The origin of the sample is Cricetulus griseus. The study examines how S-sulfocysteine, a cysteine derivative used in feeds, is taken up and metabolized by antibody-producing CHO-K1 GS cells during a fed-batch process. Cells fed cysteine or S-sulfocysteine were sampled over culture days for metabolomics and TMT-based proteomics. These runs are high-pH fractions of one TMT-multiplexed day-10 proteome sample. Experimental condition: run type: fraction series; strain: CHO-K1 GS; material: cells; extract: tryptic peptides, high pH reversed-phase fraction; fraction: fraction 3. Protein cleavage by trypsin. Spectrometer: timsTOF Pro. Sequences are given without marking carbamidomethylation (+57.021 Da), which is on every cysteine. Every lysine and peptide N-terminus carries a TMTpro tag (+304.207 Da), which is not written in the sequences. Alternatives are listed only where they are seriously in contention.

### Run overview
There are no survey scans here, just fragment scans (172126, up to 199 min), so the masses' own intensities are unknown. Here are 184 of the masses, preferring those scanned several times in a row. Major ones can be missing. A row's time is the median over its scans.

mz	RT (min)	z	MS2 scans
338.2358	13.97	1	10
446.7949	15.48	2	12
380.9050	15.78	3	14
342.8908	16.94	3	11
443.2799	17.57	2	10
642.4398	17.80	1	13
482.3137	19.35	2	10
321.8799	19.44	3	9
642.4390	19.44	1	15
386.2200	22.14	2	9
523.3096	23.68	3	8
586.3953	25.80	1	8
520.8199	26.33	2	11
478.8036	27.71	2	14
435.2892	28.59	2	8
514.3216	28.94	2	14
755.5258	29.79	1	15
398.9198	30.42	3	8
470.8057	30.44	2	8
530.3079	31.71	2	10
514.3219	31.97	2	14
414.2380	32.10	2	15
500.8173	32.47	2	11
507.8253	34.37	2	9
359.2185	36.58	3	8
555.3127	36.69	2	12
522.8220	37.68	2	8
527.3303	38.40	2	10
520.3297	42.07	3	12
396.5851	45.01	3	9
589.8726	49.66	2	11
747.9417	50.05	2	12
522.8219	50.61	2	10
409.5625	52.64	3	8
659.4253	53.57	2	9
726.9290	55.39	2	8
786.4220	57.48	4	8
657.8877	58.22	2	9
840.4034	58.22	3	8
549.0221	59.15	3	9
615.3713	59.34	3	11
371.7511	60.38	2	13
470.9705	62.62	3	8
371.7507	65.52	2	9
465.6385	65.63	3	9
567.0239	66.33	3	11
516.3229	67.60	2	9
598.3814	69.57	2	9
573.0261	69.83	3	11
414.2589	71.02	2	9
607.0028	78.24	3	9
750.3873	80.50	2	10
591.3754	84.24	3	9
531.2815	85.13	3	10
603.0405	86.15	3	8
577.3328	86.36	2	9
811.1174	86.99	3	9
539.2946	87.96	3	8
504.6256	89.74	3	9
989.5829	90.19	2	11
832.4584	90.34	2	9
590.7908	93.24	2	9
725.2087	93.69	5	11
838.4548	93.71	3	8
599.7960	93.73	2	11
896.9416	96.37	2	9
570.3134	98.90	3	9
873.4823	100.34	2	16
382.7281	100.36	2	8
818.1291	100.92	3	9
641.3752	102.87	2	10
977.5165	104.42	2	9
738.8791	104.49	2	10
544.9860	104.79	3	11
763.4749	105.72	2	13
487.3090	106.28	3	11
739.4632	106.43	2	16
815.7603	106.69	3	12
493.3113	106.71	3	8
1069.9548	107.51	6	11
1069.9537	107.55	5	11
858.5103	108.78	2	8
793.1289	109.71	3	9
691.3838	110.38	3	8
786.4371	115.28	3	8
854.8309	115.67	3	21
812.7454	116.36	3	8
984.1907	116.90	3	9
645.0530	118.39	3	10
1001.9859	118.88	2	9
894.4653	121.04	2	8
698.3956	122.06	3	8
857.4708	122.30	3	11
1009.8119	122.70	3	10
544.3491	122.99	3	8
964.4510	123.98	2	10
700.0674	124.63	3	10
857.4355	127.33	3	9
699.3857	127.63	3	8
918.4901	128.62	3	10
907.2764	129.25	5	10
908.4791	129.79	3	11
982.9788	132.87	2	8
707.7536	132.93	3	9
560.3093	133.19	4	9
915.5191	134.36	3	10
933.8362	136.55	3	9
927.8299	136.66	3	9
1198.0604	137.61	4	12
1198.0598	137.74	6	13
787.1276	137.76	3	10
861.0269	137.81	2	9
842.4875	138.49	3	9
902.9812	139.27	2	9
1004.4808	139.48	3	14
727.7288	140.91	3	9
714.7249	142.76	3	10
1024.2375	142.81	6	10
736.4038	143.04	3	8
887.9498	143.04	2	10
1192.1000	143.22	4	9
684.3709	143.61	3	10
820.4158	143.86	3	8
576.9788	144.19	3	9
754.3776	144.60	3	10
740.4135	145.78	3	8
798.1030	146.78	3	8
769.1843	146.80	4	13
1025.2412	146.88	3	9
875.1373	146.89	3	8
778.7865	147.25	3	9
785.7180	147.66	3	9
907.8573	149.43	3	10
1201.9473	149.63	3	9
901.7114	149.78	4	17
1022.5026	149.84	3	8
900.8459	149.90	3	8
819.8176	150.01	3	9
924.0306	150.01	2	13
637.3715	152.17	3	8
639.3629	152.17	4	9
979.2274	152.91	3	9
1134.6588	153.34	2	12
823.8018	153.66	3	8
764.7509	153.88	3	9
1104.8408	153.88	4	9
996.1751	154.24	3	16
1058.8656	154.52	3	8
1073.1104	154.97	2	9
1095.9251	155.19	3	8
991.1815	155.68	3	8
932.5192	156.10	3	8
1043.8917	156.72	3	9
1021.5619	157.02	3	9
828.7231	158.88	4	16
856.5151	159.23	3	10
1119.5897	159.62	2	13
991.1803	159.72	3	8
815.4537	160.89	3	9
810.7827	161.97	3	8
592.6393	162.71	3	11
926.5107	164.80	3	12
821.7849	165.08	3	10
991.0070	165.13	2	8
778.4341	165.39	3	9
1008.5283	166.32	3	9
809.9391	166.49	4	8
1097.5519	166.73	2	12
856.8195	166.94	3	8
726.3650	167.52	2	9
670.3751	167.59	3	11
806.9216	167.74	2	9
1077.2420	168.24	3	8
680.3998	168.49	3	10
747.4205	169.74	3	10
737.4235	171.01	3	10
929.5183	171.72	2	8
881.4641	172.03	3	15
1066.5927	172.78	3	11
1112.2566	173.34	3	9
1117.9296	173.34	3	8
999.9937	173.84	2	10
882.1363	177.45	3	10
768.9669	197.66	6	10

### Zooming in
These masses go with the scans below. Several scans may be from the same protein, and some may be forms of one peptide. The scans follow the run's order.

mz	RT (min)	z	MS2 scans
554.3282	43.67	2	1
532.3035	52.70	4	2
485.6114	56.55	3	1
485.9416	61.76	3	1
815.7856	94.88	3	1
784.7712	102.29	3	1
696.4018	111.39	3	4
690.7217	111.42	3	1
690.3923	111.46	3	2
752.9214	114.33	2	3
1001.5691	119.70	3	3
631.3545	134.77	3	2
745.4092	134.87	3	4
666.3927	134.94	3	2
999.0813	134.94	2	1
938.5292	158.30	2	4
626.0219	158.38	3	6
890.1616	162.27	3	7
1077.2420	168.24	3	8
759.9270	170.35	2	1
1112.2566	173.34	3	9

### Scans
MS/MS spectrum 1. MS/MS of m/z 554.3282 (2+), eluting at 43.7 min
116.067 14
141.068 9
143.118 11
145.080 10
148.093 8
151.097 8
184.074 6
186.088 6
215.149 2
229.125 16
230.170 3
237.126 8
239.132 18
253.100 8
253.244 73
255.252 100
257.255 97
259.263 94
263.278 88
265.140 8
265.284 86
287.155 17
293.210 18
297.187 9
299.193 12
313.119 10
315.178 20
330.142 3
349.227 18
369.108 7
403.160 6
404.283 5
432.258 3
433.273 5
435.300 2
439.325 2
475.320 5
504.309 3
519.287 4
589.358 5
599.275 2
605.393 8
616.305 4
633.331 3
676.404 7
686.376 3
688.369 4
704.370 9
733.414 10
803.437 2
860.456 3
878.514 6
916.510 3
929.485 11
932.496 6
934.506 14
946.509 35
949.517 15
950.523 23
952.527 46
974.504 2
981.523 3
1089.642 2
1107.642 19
Labelled peaks:
432.258 → y4
519.287 → y5 +S
633.331 → y6 +N
704.370 → y7 +A
404.283 → b1 +V
475.320 → b2 +A
589.358 → b3 +N
676.404 → b4 +S
733.414 → b5 +G
616.305 → y6-NH3
916.510 → b7-NH3
1107.642 → precursor
Potential peptides:
1) VANSGISR - high, 90%
Protein: T-complex protein 1 subunit delta (Cct4, A0A8C2MDL6)

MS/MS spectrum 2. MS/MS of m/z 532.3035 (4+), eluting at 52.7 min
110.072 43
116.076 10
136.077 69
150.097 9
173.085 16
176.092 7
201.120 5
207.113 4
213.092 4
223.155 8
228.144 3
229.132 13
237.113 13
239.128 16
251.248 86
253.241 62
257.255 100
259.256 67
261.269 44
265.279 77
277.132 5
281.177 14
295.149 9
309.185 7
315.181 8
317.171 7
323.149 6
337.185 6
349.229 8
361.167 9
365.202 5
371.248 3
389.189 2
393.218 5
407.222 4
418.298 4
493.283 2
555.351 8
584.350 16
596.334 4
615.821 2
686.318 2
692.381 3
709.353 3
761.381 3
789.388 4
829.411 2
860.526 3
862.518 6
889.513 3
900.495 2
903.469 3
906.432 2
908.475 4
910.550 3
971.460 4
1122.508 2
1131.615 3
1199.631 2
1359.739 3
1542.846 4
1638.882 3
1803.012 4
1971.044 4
Labelled peaks:
584.350 → y5
596.334 → b3 +GAY
1542.846 → b8
136.077 → imm Y
Potential peptides:
1) GAYQDRDKPAQIR - low, 60%
Protein: T-complex protein 1 subunit delta (Cct4, A0A8C2MDL6), if the peptide is right

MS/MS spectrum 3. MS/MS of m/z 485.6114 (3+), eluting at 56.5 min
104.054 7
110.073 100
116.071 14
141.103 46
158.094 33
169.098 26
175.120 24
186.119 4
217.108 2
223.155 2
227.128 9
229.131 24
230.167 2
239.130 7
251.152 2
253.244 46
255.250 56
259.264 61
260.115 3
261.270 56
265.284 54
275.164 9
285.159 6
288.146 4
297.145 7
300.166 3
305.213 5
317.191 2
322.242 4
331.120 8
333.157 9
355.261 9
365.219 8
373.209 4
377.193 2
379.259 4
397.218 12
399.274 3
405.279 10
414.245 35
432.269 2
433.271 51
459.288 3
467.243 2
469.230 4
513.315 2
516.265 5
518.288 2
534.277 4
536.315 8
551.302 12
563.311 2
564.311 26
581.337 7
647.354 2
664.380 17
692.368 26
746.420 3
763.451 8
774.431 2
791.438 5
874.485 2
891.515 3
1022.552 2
Labelled peaks:
175.120 → y1 +R
317.191 → y3 +AA
414.245 → y4 +P
551.302 → y5 +H
664.380 → y6 +L
763.451 → y7 +V
891.515 → y8 +Q
1022.552 → y9 +M
433.271 → b1 +Q
564.311 → b2 +M
692.368 → b3 +Q
791.438 → b4 +V
158.094 → y1-NH3
229.131 → y2-NH3
300.166 → y3-NH3
397.218 → y4-NH3
534.277 → y5-NH3
647.354 → y6-NH3
746.420 → y7-NH3
874.485 → y8-NH3
405.279 → a1
536.315 → a2
141.103 → int PA-CO
169.098 → int PA
377.193 → int HPAA
104.054 → imm M
110.073 → imm H
305.213 → cleaved tag
Potential peptides:
1) QMQVLHPAAR - very high, 99%
Protein: T-complex protein 1 subunit delta (Cct4, A0A8C2MDL6)

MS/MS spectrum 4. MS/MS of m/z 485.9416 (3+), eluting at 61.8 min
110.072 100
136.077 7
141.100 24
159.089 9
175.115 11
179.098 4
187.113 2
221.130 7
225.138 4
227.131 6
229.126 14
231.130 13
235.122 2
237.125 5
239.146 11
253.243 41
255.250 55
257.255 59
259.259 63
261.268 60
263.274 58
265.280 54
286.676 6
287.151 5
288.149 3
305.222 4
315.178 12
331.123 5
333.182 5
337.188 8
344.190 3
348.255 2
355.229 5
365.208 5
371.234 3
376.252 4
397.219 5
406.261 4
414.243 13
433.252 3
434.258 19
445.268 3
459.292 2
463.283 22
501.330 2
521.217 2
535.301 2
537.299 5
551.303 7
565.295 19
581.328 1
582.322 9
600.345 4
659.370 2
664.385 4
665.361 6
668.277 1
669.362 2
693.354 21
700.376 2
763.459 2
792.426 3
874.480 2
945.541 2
Compared with scan 3, the neutral mass is about 0.99 Da heavier. Shared peaks include that scan's y4, y5, y6 and y7. Moved by the same mass: scan 3's b1 to 434.258, b2 to 565.295, b3 to 693.354, b4 to 792.426.
Labelled peaks:
414.243 → y4
551.303 → y5 +H
664.385 → y6 +L
763.459 → y7 +V
434.258 → b1 +Q(+0.98)
565.295 → b2 +M
693.354 → b3 +Q
792.426 → b4 +V
229.126 → y2-NH3
397.219 → y4-NH3
874.480 → y8-NH3
406.261 → a1
537.299 → a2
665.361 → a3
110.072 → imm H
Potential peptides:
1) Q(+0.98)MQVLHPAAR - very high, 99%
Protein: T-complex protein 1 subunit delta (Cct4, A0A8C2MDL6)

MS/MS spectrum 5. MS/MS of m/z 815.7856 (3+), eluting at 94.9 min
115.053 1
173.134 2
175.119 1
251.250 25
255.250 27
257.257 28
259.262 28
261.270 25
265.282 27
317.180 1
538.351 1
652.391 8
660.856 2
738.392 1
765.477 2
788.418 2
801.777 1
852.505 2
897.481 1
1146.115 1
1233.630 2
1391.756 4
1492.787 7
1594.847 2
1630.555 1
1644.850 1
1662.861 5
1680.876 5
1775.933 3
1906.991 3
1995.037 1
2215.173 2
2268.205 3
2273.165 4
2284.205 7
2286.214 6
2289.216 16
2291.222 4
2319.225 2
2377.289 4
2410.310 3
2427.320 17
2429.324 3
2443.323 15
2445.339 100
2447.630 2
Labelled peaks:
538.351 → y2 +SK
652.391 → y3 +N
765.477 → y4 +L
852.505 → y5 +S
660.856 → b9 2+
1391.756 → b10 +A
1492.787 → b11 +T
1680.876 → b13 +TS
897.481 → b14 2+ +L
1995.037 → b16 +NS
738.392 → b11-NH3 2+
788.418 → b12-H2O 2+
1662.861 → b13-H2O
1775.933 → b14-H2O
2445.339 → precursor
Potential peptides:
1) SDRETLLNSATTSLNSK - high, 90%
Protein: T-complex protein 1 subunit delta (Cct4, A0A8C2MDL6)

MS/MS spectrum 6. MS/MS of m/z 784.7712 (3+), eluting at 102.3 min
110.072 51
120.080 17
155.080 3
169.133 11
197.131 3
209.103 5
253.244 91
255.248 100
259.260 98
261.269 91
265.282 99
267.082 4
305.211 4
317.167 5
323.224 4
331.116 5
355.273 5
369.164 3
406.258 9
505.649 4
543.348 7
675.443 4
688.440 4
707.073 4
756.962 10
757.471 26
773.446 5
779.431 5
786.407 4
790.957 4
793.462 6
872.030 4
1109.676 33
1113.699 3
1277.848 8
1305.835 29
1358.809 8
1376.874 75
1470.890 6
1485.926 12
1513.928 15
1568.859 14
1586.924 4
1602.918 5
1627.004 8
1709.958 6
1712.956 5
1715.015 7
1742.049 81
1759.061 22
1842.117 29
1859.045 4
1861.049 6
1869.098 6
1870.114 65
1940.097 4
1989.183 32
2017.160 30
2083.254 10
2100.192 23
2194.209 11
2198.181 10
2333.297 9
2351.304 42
Labelled peaks:
406.258 → b1 +T
1305.835 → b7
1376.874 → b8 +A
1513.928 → b9 +H
757.471 → b9 2+
1627.004 → b10 +I
1742.049 → b11 +D
1870.114 → b12 +Q
2017.160 → b13 +F
2100.192 → b14-H2O
1277.848 → a7
1485.926 → a9
1989.183 → a13
110.072 → imm H
120.080 → imm F
305.211 → cleaved tag
Potential peptides:
1) TIGTKPVAHIDQFTTD - high, 90%
Protein: T-complex protein 1 subunit delta (Cct4, A0A8C2MDL6)

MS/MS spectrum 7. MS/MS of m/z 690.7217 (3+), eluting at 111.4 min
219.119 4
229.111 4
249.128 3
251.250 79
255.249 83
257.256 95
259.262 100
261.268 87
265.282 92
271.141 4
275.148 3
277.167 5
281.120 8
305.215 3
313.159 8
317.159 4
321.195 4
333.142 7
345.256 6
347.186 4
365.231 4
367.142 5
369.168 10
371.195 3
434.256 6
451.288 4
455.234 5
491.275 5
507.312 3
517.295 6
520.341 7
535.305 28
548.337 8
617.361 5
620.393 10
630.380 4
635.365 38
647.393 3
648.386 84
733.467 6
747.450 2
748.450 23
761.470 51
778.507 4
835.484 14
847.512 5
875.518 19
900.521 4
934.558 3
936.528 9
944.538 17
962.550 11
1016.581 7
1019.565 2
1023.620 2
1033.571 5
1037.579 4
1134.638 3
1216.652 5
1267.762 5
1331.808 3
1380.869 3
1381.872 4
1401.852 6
Labelled peaks:
635.365 → y3 +N(-17.03)SK
748.450 → y4 +L
835.484 → y5 +S
936.528 → y6 +T
1037.579 → y7 +T
434.256 → b1 +E
535.305 → b2 +T
648.386 → b3 +L
761.470 → b4 +L
875.518 → b5 +N
962.550 → b6 +S
1033.571 → b7 +A
1134.638 → b8 +T
520.341 → y2-H2O
617.361 → y3-H2O
1019.565 → y7-H2O
517.295 → b2-H2O
630.380 → b3-H2O
944.538 → b6-H2O
507.312 → a2
620.393 → a3
305.215 → cleaved tag
Potential peptides:
1) ETLLNSATTSLN(-17.03)SK - moderate, 75%
Protein: T-complex protein 1 subunit delta (Cct4, A0A8C2MDL6), if the peptide is right

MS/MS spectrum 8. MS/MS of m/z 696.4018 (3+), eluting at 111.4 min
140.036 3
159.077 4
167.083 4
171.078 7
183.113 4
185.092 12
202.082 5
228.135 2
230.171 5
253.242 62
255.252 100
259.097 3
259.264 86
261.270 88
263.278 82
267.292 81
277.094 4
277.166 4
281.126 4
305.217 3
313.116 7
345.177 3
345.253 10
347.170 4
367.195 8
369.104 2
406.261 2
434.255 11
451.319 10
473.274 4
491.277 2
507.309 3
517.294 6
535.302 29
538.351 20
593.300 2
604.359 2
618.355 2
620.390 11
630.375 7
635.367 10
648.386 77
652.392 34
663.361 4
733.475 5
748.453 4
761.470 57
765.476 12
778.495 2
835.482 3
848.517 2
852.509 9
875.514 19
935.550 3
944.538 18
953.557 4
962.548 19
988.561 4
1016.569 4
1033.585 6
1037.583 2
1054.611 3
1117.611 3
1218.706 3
Relative to scan 5, this peptide measures about 358.15 Da lighter. The peaks in common include scan 5's y2, y3, y4 and y5. Shifted by that mass: that scan's b10 to 1033.585 (b7 here).
Labelled peaks:
451.319 → y1 +K
538.351 → y2 +S
652.392 → y3 +N
765.476 → y4 +L
852.509 → y5 +S
953.557 → y6 +T
1054.611 → y7 +T
434.255 → b1 +E
535.302 → b2 +T
648.386 → b3 +L
761.470 → b4 +L
875.514 → b5 +N
962.548 → b6 +S
1033.585 → b7 +A
635.367 → y3-NH3
748.453 → y4-NH3
835.482 → y5-NH3
935.550 → y6-H2O
1037.583 → y7-NH3
517.294 → b2-H2O
630.375 → b3-H2O
944.538 → b6-H2O
1117.611 → b8-NH3
406.261 → a1
507.309 → a2
620.390 → a3
733.475 → a4
Potential peptides:
1) ETLLNSATTSLNSK - very high, 99%
Protein: T-complex protein 1 subunit delta (Cct4, A0A8C2MDL6)

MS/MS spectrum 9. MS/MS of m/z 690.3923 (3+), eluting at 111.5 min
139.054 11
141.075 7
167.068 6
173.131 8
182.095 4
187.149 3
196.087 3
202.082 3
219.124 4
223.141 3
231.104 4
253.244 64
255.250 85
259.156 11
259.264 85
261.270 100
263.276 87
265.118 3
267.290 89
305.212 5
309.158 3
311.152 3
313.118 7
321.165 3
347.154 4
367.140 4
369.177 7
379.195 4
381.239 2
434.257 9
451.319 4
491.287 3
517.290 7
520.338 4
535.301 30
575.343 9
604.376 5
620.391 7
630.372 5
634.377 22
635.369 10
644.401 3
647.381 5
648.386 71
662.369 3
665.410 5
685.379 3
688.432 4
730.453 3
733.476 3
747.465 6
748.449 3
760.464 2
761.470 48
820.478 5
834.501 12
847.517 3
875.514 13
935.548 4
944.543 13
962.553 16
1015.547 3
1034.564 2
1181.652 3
Against scan 8, this peptide measures about 18.03 Da lighter. Shared peaks include scan 8's b1, b2, b3, b4, b5, b6 and y1. Moved by the same mass: that scan's y3 to 634.377, y4 to 747.465, y6 to 935.548.
Labelled peaks:
451.319 → y1 +K
520.338 → y2 +S(-18.01)
634.377 → y3 +N
747.465 → y4 +L
834.501 → y5 +S
935.548 → y6 +T
434.257 → b1 +E
535.301 → b2 +T
648.386 → b3 +L
761.470 → b4 +L
875.514 → b5 +N
962.553 → b6 +S
730.453 → y4-NH3
517.290 → b2-H2O
630.372 → b3-H2O
944.543 → b6-H2O
620.391 → a3
733.476 → a4
847.517 → a5
305.212 → cleaved tag
Potential peptides:
1) ETLLNSATTSLNS(-18.01)K - high, 85%
Protein: T-complex protein 1 subunit delta (Cct4, A0A8C2MDL6)

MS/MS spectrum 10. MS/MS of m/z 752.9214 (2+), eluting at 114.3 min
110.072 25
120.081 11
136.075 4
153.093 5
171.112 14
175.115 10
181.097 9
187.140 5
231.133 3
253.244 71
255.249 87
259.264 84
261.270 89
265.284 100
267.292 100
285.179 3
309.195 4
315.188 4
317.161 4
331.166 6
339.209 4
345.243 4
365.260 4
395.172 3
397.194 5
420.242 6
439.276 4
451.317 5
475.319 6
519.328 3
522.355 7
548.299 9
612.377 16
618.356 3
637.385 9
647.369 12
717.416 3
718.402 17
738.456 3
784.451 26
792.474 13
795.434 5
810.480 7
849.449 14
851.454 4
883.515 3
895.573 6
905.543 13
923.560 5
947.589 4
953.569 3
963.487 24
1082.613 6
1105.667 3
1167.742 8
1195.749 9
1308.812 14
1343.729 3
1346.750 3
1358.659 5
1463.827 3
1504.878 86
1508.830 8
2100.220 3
Labelled peaks:
475.319 → b2 +GI
612.377 → b3 +H
810.480 → b5 +PT
923.560 → b6 +I
792.474 → b5-H2O
905.543 → b6-H2O
1105.667 → b8-H2O
895.573 → a6
110.072 → imm H
120.081 → imm F
Potential peptides:
1) GIHPTIISESF - very low, 35%
Protein: T-complex protein 1 subunit delta (Cct4, A0A8C2MDL6), if the peptide is right

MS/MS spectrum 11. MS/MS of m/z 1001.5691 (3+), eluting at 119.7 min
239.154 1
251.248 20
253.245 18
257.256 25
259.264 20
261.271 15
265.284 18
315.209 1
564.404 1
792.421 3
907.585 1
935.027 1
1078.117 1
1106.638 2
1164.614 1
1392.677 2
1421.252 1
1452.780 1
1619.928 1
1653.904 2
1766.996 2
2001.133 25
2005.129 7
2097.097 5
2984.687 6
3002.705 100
Labelled peaks:
564.404 → y2 +LK
792.421 → b4
1653.904 → b10
1766.996 → b11 +I
2097.097 → b14 +TND
3002.705 → precursor
Potential peptides:
1) MIQDGKGDVTITNDGATILK - high, 90%
Protein: T-complex protein 1 subunit delta (Cct4, A0A8C2MDL6)

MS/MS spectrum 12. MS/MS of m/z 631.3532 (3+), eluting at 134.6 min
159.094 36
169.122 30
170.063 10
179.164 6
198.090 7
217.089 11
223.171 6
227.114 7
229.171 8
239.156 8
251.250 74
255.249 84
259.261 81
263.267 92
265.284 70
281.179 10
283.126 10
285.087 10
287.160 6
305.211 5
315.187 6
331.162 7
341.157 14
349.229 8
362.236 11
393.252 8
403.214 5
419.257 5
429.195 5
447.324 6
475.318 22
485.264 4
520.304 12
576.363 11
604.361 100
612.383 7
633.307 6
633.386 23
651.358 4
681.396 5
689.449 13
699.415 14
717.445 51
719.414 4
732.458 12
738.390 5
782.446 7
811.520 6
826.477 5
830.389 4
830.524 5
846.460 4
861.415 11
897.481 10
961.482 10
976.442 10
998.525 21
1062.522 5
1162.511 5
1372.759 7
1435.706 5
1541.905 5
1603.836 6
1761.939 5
Labelled peaks:
612.383 → y5
699.415 → y6 +S
961.482 → y8 +DM(+15.99)
1062.522 → y9 +T
362.236 → b1 +G
475.318 → b2 +L
604.361 → b3 +E
717.445 → b4 +I
830.524 → b5 +L
681.396 → y6-H2O
782.446 → y7-CH4SO
897.481 → y8-CH4SO
998.525 → y9-CH4SO
447.324 → a2
576.363 → a3
689.449 → a4
Potential peptides:
1) GLEILTDM(+15.99)SRPVQL - very high, 98%
Protein: T-complex protein 1 subunit delta (Cct4, A0A8C2MDL6)

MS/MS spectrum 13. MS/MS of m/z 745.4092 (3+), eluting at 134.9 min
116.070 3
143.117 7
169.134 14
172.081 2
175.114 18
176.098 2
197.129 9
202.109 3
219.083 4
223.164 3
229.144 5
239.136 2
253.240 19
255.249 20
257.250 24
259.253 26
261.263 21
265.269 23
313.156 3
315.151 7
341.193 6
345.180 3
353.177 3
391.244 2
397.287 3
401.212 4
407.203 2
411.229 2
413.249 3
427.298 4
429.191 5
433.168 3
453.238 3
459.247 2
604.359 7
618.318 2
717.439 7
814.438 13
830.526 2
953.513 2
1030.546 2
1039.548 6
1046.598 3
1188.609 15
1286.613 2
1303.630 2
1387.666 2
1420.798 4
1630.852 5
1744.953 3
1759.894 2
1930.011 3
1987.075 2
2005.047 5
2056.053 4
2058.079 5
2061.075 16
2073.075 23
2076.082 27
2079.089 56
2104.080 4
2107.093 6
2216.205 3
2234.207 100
Relative to scan 12, the neutral mass is about 342.17 Da heavier. Recurring here: that scan's b3, b4 and b5. Moved by the same mass: that scan's y8 to 1303.630 (y11 here).
Labelled peaks:
618.318 → y5
814.438 → y7 +PV
1188.609 → y10 +MSR
1303.630 → y11 +D
1630.852 → y14 +ILT
1759.894 → y15 +E
604.359 → b3 +GLE
717.439 → b4 +I
830.526 → b5 +L
1046.598 → b7 +TD
1744.953 → b13
1030.546 → b16 2+ +LSD
953.513 → y8-NH3
1039.548 → y9-H2O
1286.613 → y11-NH3
1387.666 → y12-NH3
2234.207 → precursor
Potential peptides:
1) GLEILTDMSRPVQLSDR - high, 90%
Protein: T-complex protein 1 subunit delta (Cct4, A0A8C2MDL6)

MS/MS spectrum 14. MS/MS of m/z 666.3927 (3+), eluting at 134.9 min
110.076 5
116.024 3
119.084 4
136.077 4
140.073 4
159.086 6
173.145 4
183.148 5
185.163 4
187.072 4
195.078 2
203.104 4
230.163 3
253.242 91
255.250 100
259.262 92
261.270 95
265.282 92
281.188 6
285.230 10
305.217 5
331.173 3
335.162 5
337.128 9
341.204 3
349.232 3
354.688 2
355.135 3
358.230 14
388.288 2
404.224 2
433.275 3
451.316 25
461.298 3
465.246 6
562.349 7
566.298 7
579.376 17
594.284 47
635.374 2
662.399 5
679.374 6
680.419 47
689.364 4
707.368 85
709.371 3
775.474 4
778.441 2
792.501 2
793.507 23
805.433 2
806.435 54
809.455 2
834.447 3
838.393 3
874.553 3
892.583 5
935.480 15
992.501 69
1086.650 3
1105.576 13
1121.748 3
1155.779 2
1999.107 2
Labelled peaks:
451.316 → y1 +K
579.376 → y2 +Q
680.419 → y3 +T
793.507 → y4 +L
892.583 → y5 +V
465.246 → b1 +C
594.284 → b2 +E
707.368 → b3 +L
806.435 → b4 +V
935.480 → b5 +E
992.501 → b6 +G
1105.576 → b7 +L
562.349 → y2-NH3
689.364 → b3-H2O
679.374 → a3
778.441 → a4
187.072 → int EG
Potential peptides:
1) CELVEGLVLTQK - very high, 99%
Protein: T-complex protein 1 subunit delta (Cct4, A0A8C2MDL6)

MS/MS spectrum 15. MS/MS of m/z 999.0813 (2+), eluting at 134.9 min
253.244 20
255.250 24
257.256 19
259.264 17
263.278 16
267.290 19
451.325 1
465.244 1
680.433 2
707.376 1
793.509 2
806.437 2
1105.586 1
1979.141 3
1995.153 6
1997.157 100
Same neutral mass as scan 14, at another charge and at about the same time. Recurring here: that scan's b1, b3, b4, b7, y1, y3 and y4.
Labelled peaks:
451.325 → y1 +K
680.433 → y3 +TQ
793.509 → y4 +L
465.244 → b1 +C
707.376 → b3 +EL
806.437 → b4 +V
1105.586 → b7 +EGL
1997.157 → precursor
Potential peptides:
1) CELVEGLVLTQK - high, 90%
Protein: T-complex protein 1 subunit delta (Cct4, A0A8C2MDL6)

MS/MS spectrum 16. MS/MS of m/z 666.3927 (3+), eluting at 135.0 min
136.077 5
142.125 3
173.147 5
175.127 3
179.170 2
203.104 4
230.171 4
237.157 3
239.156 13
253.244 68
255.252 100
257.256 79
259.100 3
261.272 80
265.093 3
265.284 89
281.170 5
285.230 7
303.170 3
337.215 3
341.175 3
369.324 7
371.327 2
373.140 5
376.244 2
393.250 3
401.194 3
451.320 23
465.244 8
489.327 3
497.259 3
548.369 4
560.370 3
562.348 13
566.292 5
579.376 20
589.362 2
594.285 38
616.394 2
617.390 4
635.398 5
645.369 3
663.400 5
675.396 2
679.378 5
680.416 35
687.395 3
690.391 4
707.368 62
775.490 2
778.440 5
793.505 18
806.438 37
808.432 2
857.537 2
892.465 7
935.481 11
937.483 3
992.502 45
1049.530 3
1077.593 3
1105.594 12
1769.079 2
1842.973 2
The same precursor as scan 14 and at about the same time. Recurring here: scan 14's b4, b5, b6, b7, y1, y2, y3 and y4.
Labelled peaks:
451.320 → y1 +K
579.376 → y2 +Q
680.416 → y3 +T
793.505 → y4 +L
465.244 → b1 +C
594.285 → b2 +E
707.368 → b3 +L
806.438 → b4 +V
935.481 → b5 +E
992.502 → b6 +G
1105.594 → b7 +L
562.348 → y2-NH3
663.400 → y3-NH3
775.490 → y4-H2O
566.292 → a2
679.378 → a3
778.440 → a4
1077.593 → a7
Potential peptides:
1) CELVEGLVLTQK - very high, 99%
Protein: T-complex protein 1 subunit delta (Cct4, A0A8C2MDL6)

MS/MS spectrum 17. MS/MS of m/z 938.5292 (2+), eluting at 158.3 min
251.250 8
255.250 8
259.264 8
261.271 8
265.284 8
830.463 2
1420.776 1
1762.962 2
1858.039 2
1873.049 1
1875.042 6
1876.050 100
Labelled peaks:
830.463 → y7
1420.776 → b10
1876.050 → precursor
Potential peptides:
1) GLEILTDMSRPVQL - low, 60%
Protein: T-complex protein 1 subunit delta (Cct4, A0A8C2MDL6), if the peptide is right

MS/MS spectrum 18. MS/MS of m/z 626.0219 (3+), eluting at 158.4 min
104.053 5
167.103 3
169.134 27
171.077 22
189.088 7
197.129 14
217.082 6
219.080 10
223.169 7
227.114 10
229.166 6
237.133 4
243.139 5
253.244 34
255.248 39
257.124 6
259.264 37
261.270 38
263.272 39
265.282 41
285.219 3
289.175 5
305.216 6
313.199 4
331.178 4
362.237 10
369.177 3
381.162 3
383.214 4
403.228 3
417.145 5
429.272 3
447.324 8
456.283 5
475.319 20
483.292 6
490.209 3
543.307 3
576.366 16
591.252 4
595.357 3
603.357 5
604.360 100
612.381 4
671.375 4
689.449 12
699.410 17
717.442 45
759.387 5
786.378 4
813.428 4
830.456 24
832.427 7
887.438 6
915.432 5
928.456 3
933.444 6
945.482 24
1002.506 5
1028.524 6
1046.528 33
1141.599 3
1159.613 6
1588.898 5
Relative to scan 12, this peptide measures about 15.99 Da lighter. Shared peaks include scan 12's b1, b2, b3, b4, y5 and y6. Shifted by that mass: scan 12's y8 to 945.482, y9 to 1046.528.
Labelled peaks:
456.283 → y4
612.381 → y5 +R
699.410 → y6 +S
830.456 → y7 +M
945.482 → y8 +D
1046.528 → y9 +T
1159.613 → y10 +L
362.237 → b1 +G
475.319 → b2 +L
604.360 → b3 +E
717.442 → b4 +I
595.357 → y5-NH3
813.428 → y7-NH3
928.456 → y8-NH3
1028.524 → y9-H2O
1141.599 → y10-H2O
447.324 → a2
576.366 → a3
689.449 → a4
169.134 → int PV-CO
189.088 → int TD-CO
197.129 → int PV
217.082 → int TD
219.080 → int MS
490.209 → int DMSR
104.053 → imm M
305.216 → cleaved tag
Potential peptides:
1) GLEILTDMSRPVQL - very high, 99%
Protein: T-complex protein 1 subunit delta (Cct4, A0A8C2MDL6)

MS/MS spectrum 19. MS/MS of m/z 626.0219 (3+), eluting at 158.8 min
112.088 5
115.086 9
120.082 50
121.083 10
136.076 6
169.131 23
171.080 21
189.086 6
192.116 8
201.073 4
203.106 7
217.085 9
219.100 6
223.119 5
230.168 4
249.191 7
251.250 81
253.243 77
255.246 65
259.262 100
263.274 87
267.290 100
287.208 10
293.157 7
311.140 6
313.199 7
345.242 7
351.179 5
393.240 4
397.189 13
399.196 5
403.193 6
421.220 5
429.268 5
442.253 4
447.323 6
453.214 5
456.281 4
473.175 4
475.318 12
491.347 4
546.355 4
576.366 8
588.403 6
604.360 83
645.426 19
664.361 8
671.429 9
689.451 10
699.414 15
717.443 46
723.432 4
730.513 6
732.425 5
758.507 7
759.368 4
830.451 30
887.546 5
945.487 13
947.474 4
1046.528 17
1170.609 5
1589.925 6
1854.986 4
Same precursor as scan 18 and at about the same time. Recurring here: that scan's b2, b3, b4, y4, y6, y7, y8 and y9.
Labelled peaks:
456.281 → y4
699.414 → y6 +SR
830.451 → y7 +M
945.487 → y8 +D
1046.528 → y9 +T
475.318 → b2 +GL
604.360 → b3 +E
717.443 → b4 +I
447.323 → a2
576.366 → a3
689.451 → a4
112.088 → imm R-NH3
Potential peptides:
1) GLEILTDMSRPVQL - very high, 99%
Protein: T-complex protein 1 subunit delta (Cct4, A0A8C2MDL6)

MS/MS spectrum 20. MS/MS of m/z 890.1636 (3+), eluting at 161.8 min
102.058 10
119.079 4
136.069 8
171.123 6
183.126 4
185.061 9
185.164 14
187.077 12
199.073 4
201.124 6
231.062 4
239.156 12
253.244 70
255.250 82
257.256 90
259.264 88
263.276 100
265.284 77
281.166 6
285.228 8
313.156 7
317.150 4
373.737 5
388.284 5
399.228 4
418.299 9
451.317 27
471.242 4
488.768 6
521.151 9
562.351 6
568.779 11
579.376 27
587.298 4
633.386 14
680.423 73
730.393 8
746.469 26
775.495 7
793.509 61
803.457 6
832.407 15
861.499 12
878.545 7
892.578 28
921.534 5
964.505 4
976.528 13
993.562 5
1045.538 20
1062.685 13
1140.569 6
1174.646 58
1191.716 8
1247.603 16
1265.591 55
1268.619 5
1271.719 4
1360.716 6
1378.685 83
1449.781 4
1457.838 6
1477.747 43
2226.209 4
Against scan 14, the neutral mass is about 671.31 Da heavier. Recurring here: that scan's y1, y2, y3, y4 and y5. Moved by the same mass: scan 14's b2 to 1265.591 (b9 here), b3 to 1378.685 (b10 here), b4 to 1477.747 (b11 here).
Labelled peaks:
451.317 → y1 +K
579.376 → y2 +Q
680.423 → y3 +T
793.509 → y4 +L
892.578 → y5 +V
1062.685 → y7 +GL
1191.716 → y8 +E
418.299 → b1 +L
633.386 → b4 +GGT
746.469 → b5 +I
861.499 → b6 +D
976.528 → b7 +D
1265.591 → b9 +CE
1378.685 → b10 +L
1477.747 → b11 +V
562.351 → y2-NH3
775.495 → y4-H2O
1247.603 → b9-H2O
471.242 → int ELVE
Potential peptides:
1) LGGTIDDCELVEGLVLTQK - very high, 99%
Protein: T-complex protein 1 subunit delta (Cct4, A0A8C2MDL6)

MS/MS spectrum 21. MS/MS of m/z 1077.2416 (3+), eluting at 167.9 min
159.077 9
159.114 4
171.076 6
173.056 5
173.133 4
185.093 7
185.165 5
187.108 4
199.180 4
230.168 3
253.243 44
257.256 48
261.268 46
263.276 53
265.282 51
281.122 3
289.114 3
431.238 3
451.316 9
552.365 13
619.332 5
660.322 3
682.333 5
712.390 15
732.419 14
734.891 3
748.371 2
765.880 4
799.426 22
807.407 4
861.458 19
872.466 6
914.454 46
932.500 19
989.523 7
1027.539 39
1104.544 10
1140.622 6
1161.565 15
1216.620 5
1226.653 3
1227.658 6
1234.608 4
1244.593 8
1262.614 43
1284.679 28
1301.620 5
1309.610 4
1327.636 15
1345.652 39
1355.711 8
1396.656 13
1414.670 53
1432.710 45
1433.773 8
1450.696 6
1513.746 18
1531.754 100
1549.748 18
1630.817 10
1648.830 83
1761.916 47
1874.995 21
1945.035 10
Labelled peaks:
451.316 → y1 +K
552.365 → y2 +T
712.390 → y3 +C
799.426 → y4 +S
914.454 → y5 +D
1027.539 → y6 +L
1140.622 → y7 +L
1227.658 → y8 +S
1284.679 → y9 +G
1355.711 → y10 +A
619.332 → b3 +AQD
732.419 → b4 +I
861.458 → b5 +E
932.500 → b6 +A
989.523 → b7 +G
1104.544 → b8 +D
1161.565 → b9 +G
1262.614 → b10 +T
1450.696 → b12 +TS
1549.748 → b13 +V
1648.830 → b14 +V
1761.916 → b15 +I
1874.995 → b16 +I
1244.593 → b10-H2O
1345.652 → b11-H2O
1531.754 → b13-H2O
1630.817 → b14-H2O
159.077 → int GT
159.114 → int SV-CO
173.056 → int GD
187.108 → int SV
Potential peptides:
1) AQDIEAGDGTTSVVIIAGSLLDSCTK - very high, 99%
Protein: T-complex protein 1 subunit delta (Cct4, A0A8C2MDL6)

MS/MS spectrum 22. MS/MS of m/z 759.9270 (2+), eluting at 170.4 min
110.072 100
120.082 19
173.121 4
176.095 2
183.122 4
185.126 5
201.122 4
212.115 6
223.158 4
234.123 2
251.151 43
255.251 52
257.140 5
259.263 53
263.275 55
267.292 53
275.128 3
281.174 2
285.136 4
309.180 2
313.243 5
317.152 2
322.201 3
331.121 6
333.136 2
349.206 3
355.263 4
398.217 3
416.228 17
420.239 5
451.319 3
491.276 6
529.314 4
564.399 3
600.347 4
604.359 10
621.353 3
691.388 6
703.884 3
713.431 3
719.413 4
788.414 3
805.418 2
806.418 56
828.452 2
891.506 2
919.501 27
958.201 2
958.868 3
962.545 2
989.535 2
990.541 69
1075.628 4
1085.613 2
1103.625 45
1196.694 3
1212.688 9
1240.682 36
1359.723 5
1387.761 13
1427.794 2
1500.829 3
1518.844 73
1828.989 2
Labelled peaks:
416.228 → y3 +HFL
529.314 → y4 +L
600.347 → y5 +A
713.431 → y6 +L
828.452 → y7 +D
420.239 → b1 +D
491.276 → b2 +A
604.359 → b3 +L
691.388 → b4 +S
806.418 → b5 +D
919.501 → b6 +L
990.541 → b7 +A
1103.625 → b8 +L
1240.682 → b9 +H
1387.761 → b10 +F
398.217 → y3-H2O
788.414 → b5-H2O
1085.613 → b8-H2O
891.506 → a6
962.545 → a7
1075.628 → a8
1212.688 → a9
1518.844 → precursor
185.126 → int AL
201.122 → int LS
251.151 → int LH
110.072 → imm H
120.082 → imm F
Potential peptides:
1) DALSDLALHFL - very high, 99%
Protein: T-complex protein 1 subunit delta (Cct4, A0A8C2MDL6)

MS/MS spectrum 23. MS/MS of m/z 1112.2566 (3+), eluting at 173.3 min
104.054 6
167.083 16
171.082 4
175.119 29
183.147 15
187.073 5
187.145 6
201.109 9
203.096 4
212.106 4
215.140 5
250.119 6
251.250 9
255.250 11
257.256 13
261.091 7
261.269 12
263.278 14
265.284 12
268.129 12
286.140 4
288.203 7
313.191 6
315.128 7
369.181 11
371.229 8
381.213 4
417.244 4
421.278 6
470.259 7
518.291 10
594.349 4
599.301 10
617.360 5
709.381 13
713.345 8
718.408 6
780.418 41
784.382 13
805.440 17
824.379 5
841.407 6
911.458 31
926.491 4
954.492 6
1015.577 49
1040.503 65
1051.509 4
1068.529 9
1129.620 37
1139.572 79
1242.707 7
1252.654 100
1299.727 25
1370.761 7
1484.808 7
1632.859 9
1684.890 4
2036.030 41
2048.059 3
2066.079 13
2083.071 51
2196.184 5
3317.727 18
Labelled peaks:
175.119 → y1 +R
288.203 → y2 +L
417.244 → y3 +E
518.291 → y4 +T
617.360 → y5 +V
718.408 → y6 +T
805.440 → y7 +S
1015.577 → y9 +PI
1129.620 → y10 +N
1242.707 → y11 +L
1299.727 → y12 +G
1370.761 → y13 +A
1484.808 → y14 +N
1684.890 → y16 +AE
2196.184 → y21
594.349 → b3 +AFA
709.381 → b4 +D
780.418 → b5 +A
911.458 → b6 +M
1040.503 → b7 +E
1139.572 → b8 +V
1252.654 → b9 +I
2036.030 → b17
2066.079 → y20-NH3
1632.859 → b13-H2O
187.073 → int AD
187.145 → int TL-CO
215.140 → int TL
261.091 → int ME
268.129 → int PST-H2O
286.140 → int PST
315.128 → int AEN
470.259 → int PSTLA
599.301 → int PSTLAE
104.054 → imm M
Potential peptides:
1) AFADAMEVIPSTLAENAGLNPISTVTELR - very high, 99%
Protein: T-complex protein 1 subunit delta (Cct4, A0A8C2MDL6)

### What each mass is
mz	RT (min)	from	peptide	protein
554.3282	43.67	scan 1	VANSGISR	Cct4
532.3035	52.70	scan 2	GAYQDRDKPAQIR (uncertain)	Cct4, if the peptide is right
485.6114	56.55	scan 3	QMQVLHPAAR	Cct4
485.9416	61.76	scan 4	Q(+0.98)MQVLHPAAR	Cct4
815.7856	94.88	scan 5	SDRETLLNSATTSLNSK	Cct4
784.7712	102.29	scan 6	TIGTKPVAHIDQFTTD	Cct4
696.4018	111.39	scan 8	ETLLNSATTSLNSK	Cct4
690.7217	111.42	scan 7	ETLLNSATTSLN(-17.03)SK (uncertain)	Cct4, if the peptide is right
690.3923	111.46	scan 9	ETLLNSATTSLNS(-18.01)K	Cct4
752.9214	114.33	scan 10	GIHPTIISESF (only a guess)	Cct4, if the peptide is right
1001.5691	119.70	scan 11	MIQDGKGDVTITNDGATILK	Cct4
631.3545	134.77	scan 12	GLEILTDM(+15.99)SRPVQL	Cct4
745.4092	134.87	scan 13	GLEILTDMSRPVQLSDR	Cct4
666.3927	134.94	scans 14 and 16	CELVEGLVLTQK	Cct4
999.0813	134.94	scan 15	CELVEGLVLTQK	Cct4
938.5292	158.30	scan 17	GLEILTDMSRPVQL (uncertain)	Cct4, if the peptide is right
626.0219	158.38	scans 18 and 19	GLEILTDMSRPVQL	Cct4
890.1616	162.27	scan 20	LGGTIDDCELVEGLVLTQK	Cct4
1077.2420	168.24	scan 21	AQDIEAGDGTTSVVIIAGSLLDSCTK	Cct4
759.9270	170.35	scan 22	DALSDLALHFL	Cct4
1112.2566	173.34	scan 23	AFADAMEVIPSTLAENAGLNPISTVTELR	Cct4

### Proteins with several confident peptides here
- Scans 1, 3, 4, 5, 6, 8, 9, 11, 12, 13, 14, 15, 16, 18, 19, 20, 21, 22 and 23: 13 peptides of T-complex protein 1 subunit delta (Cct4, A0A8C2MDL6). These scans cover residues 60-89, 97-122, 144-174, 214-240, 307-317, 339-354 and 453-481 of its 539 residues. Scans 2, 7, 10 and 17 may belong here too.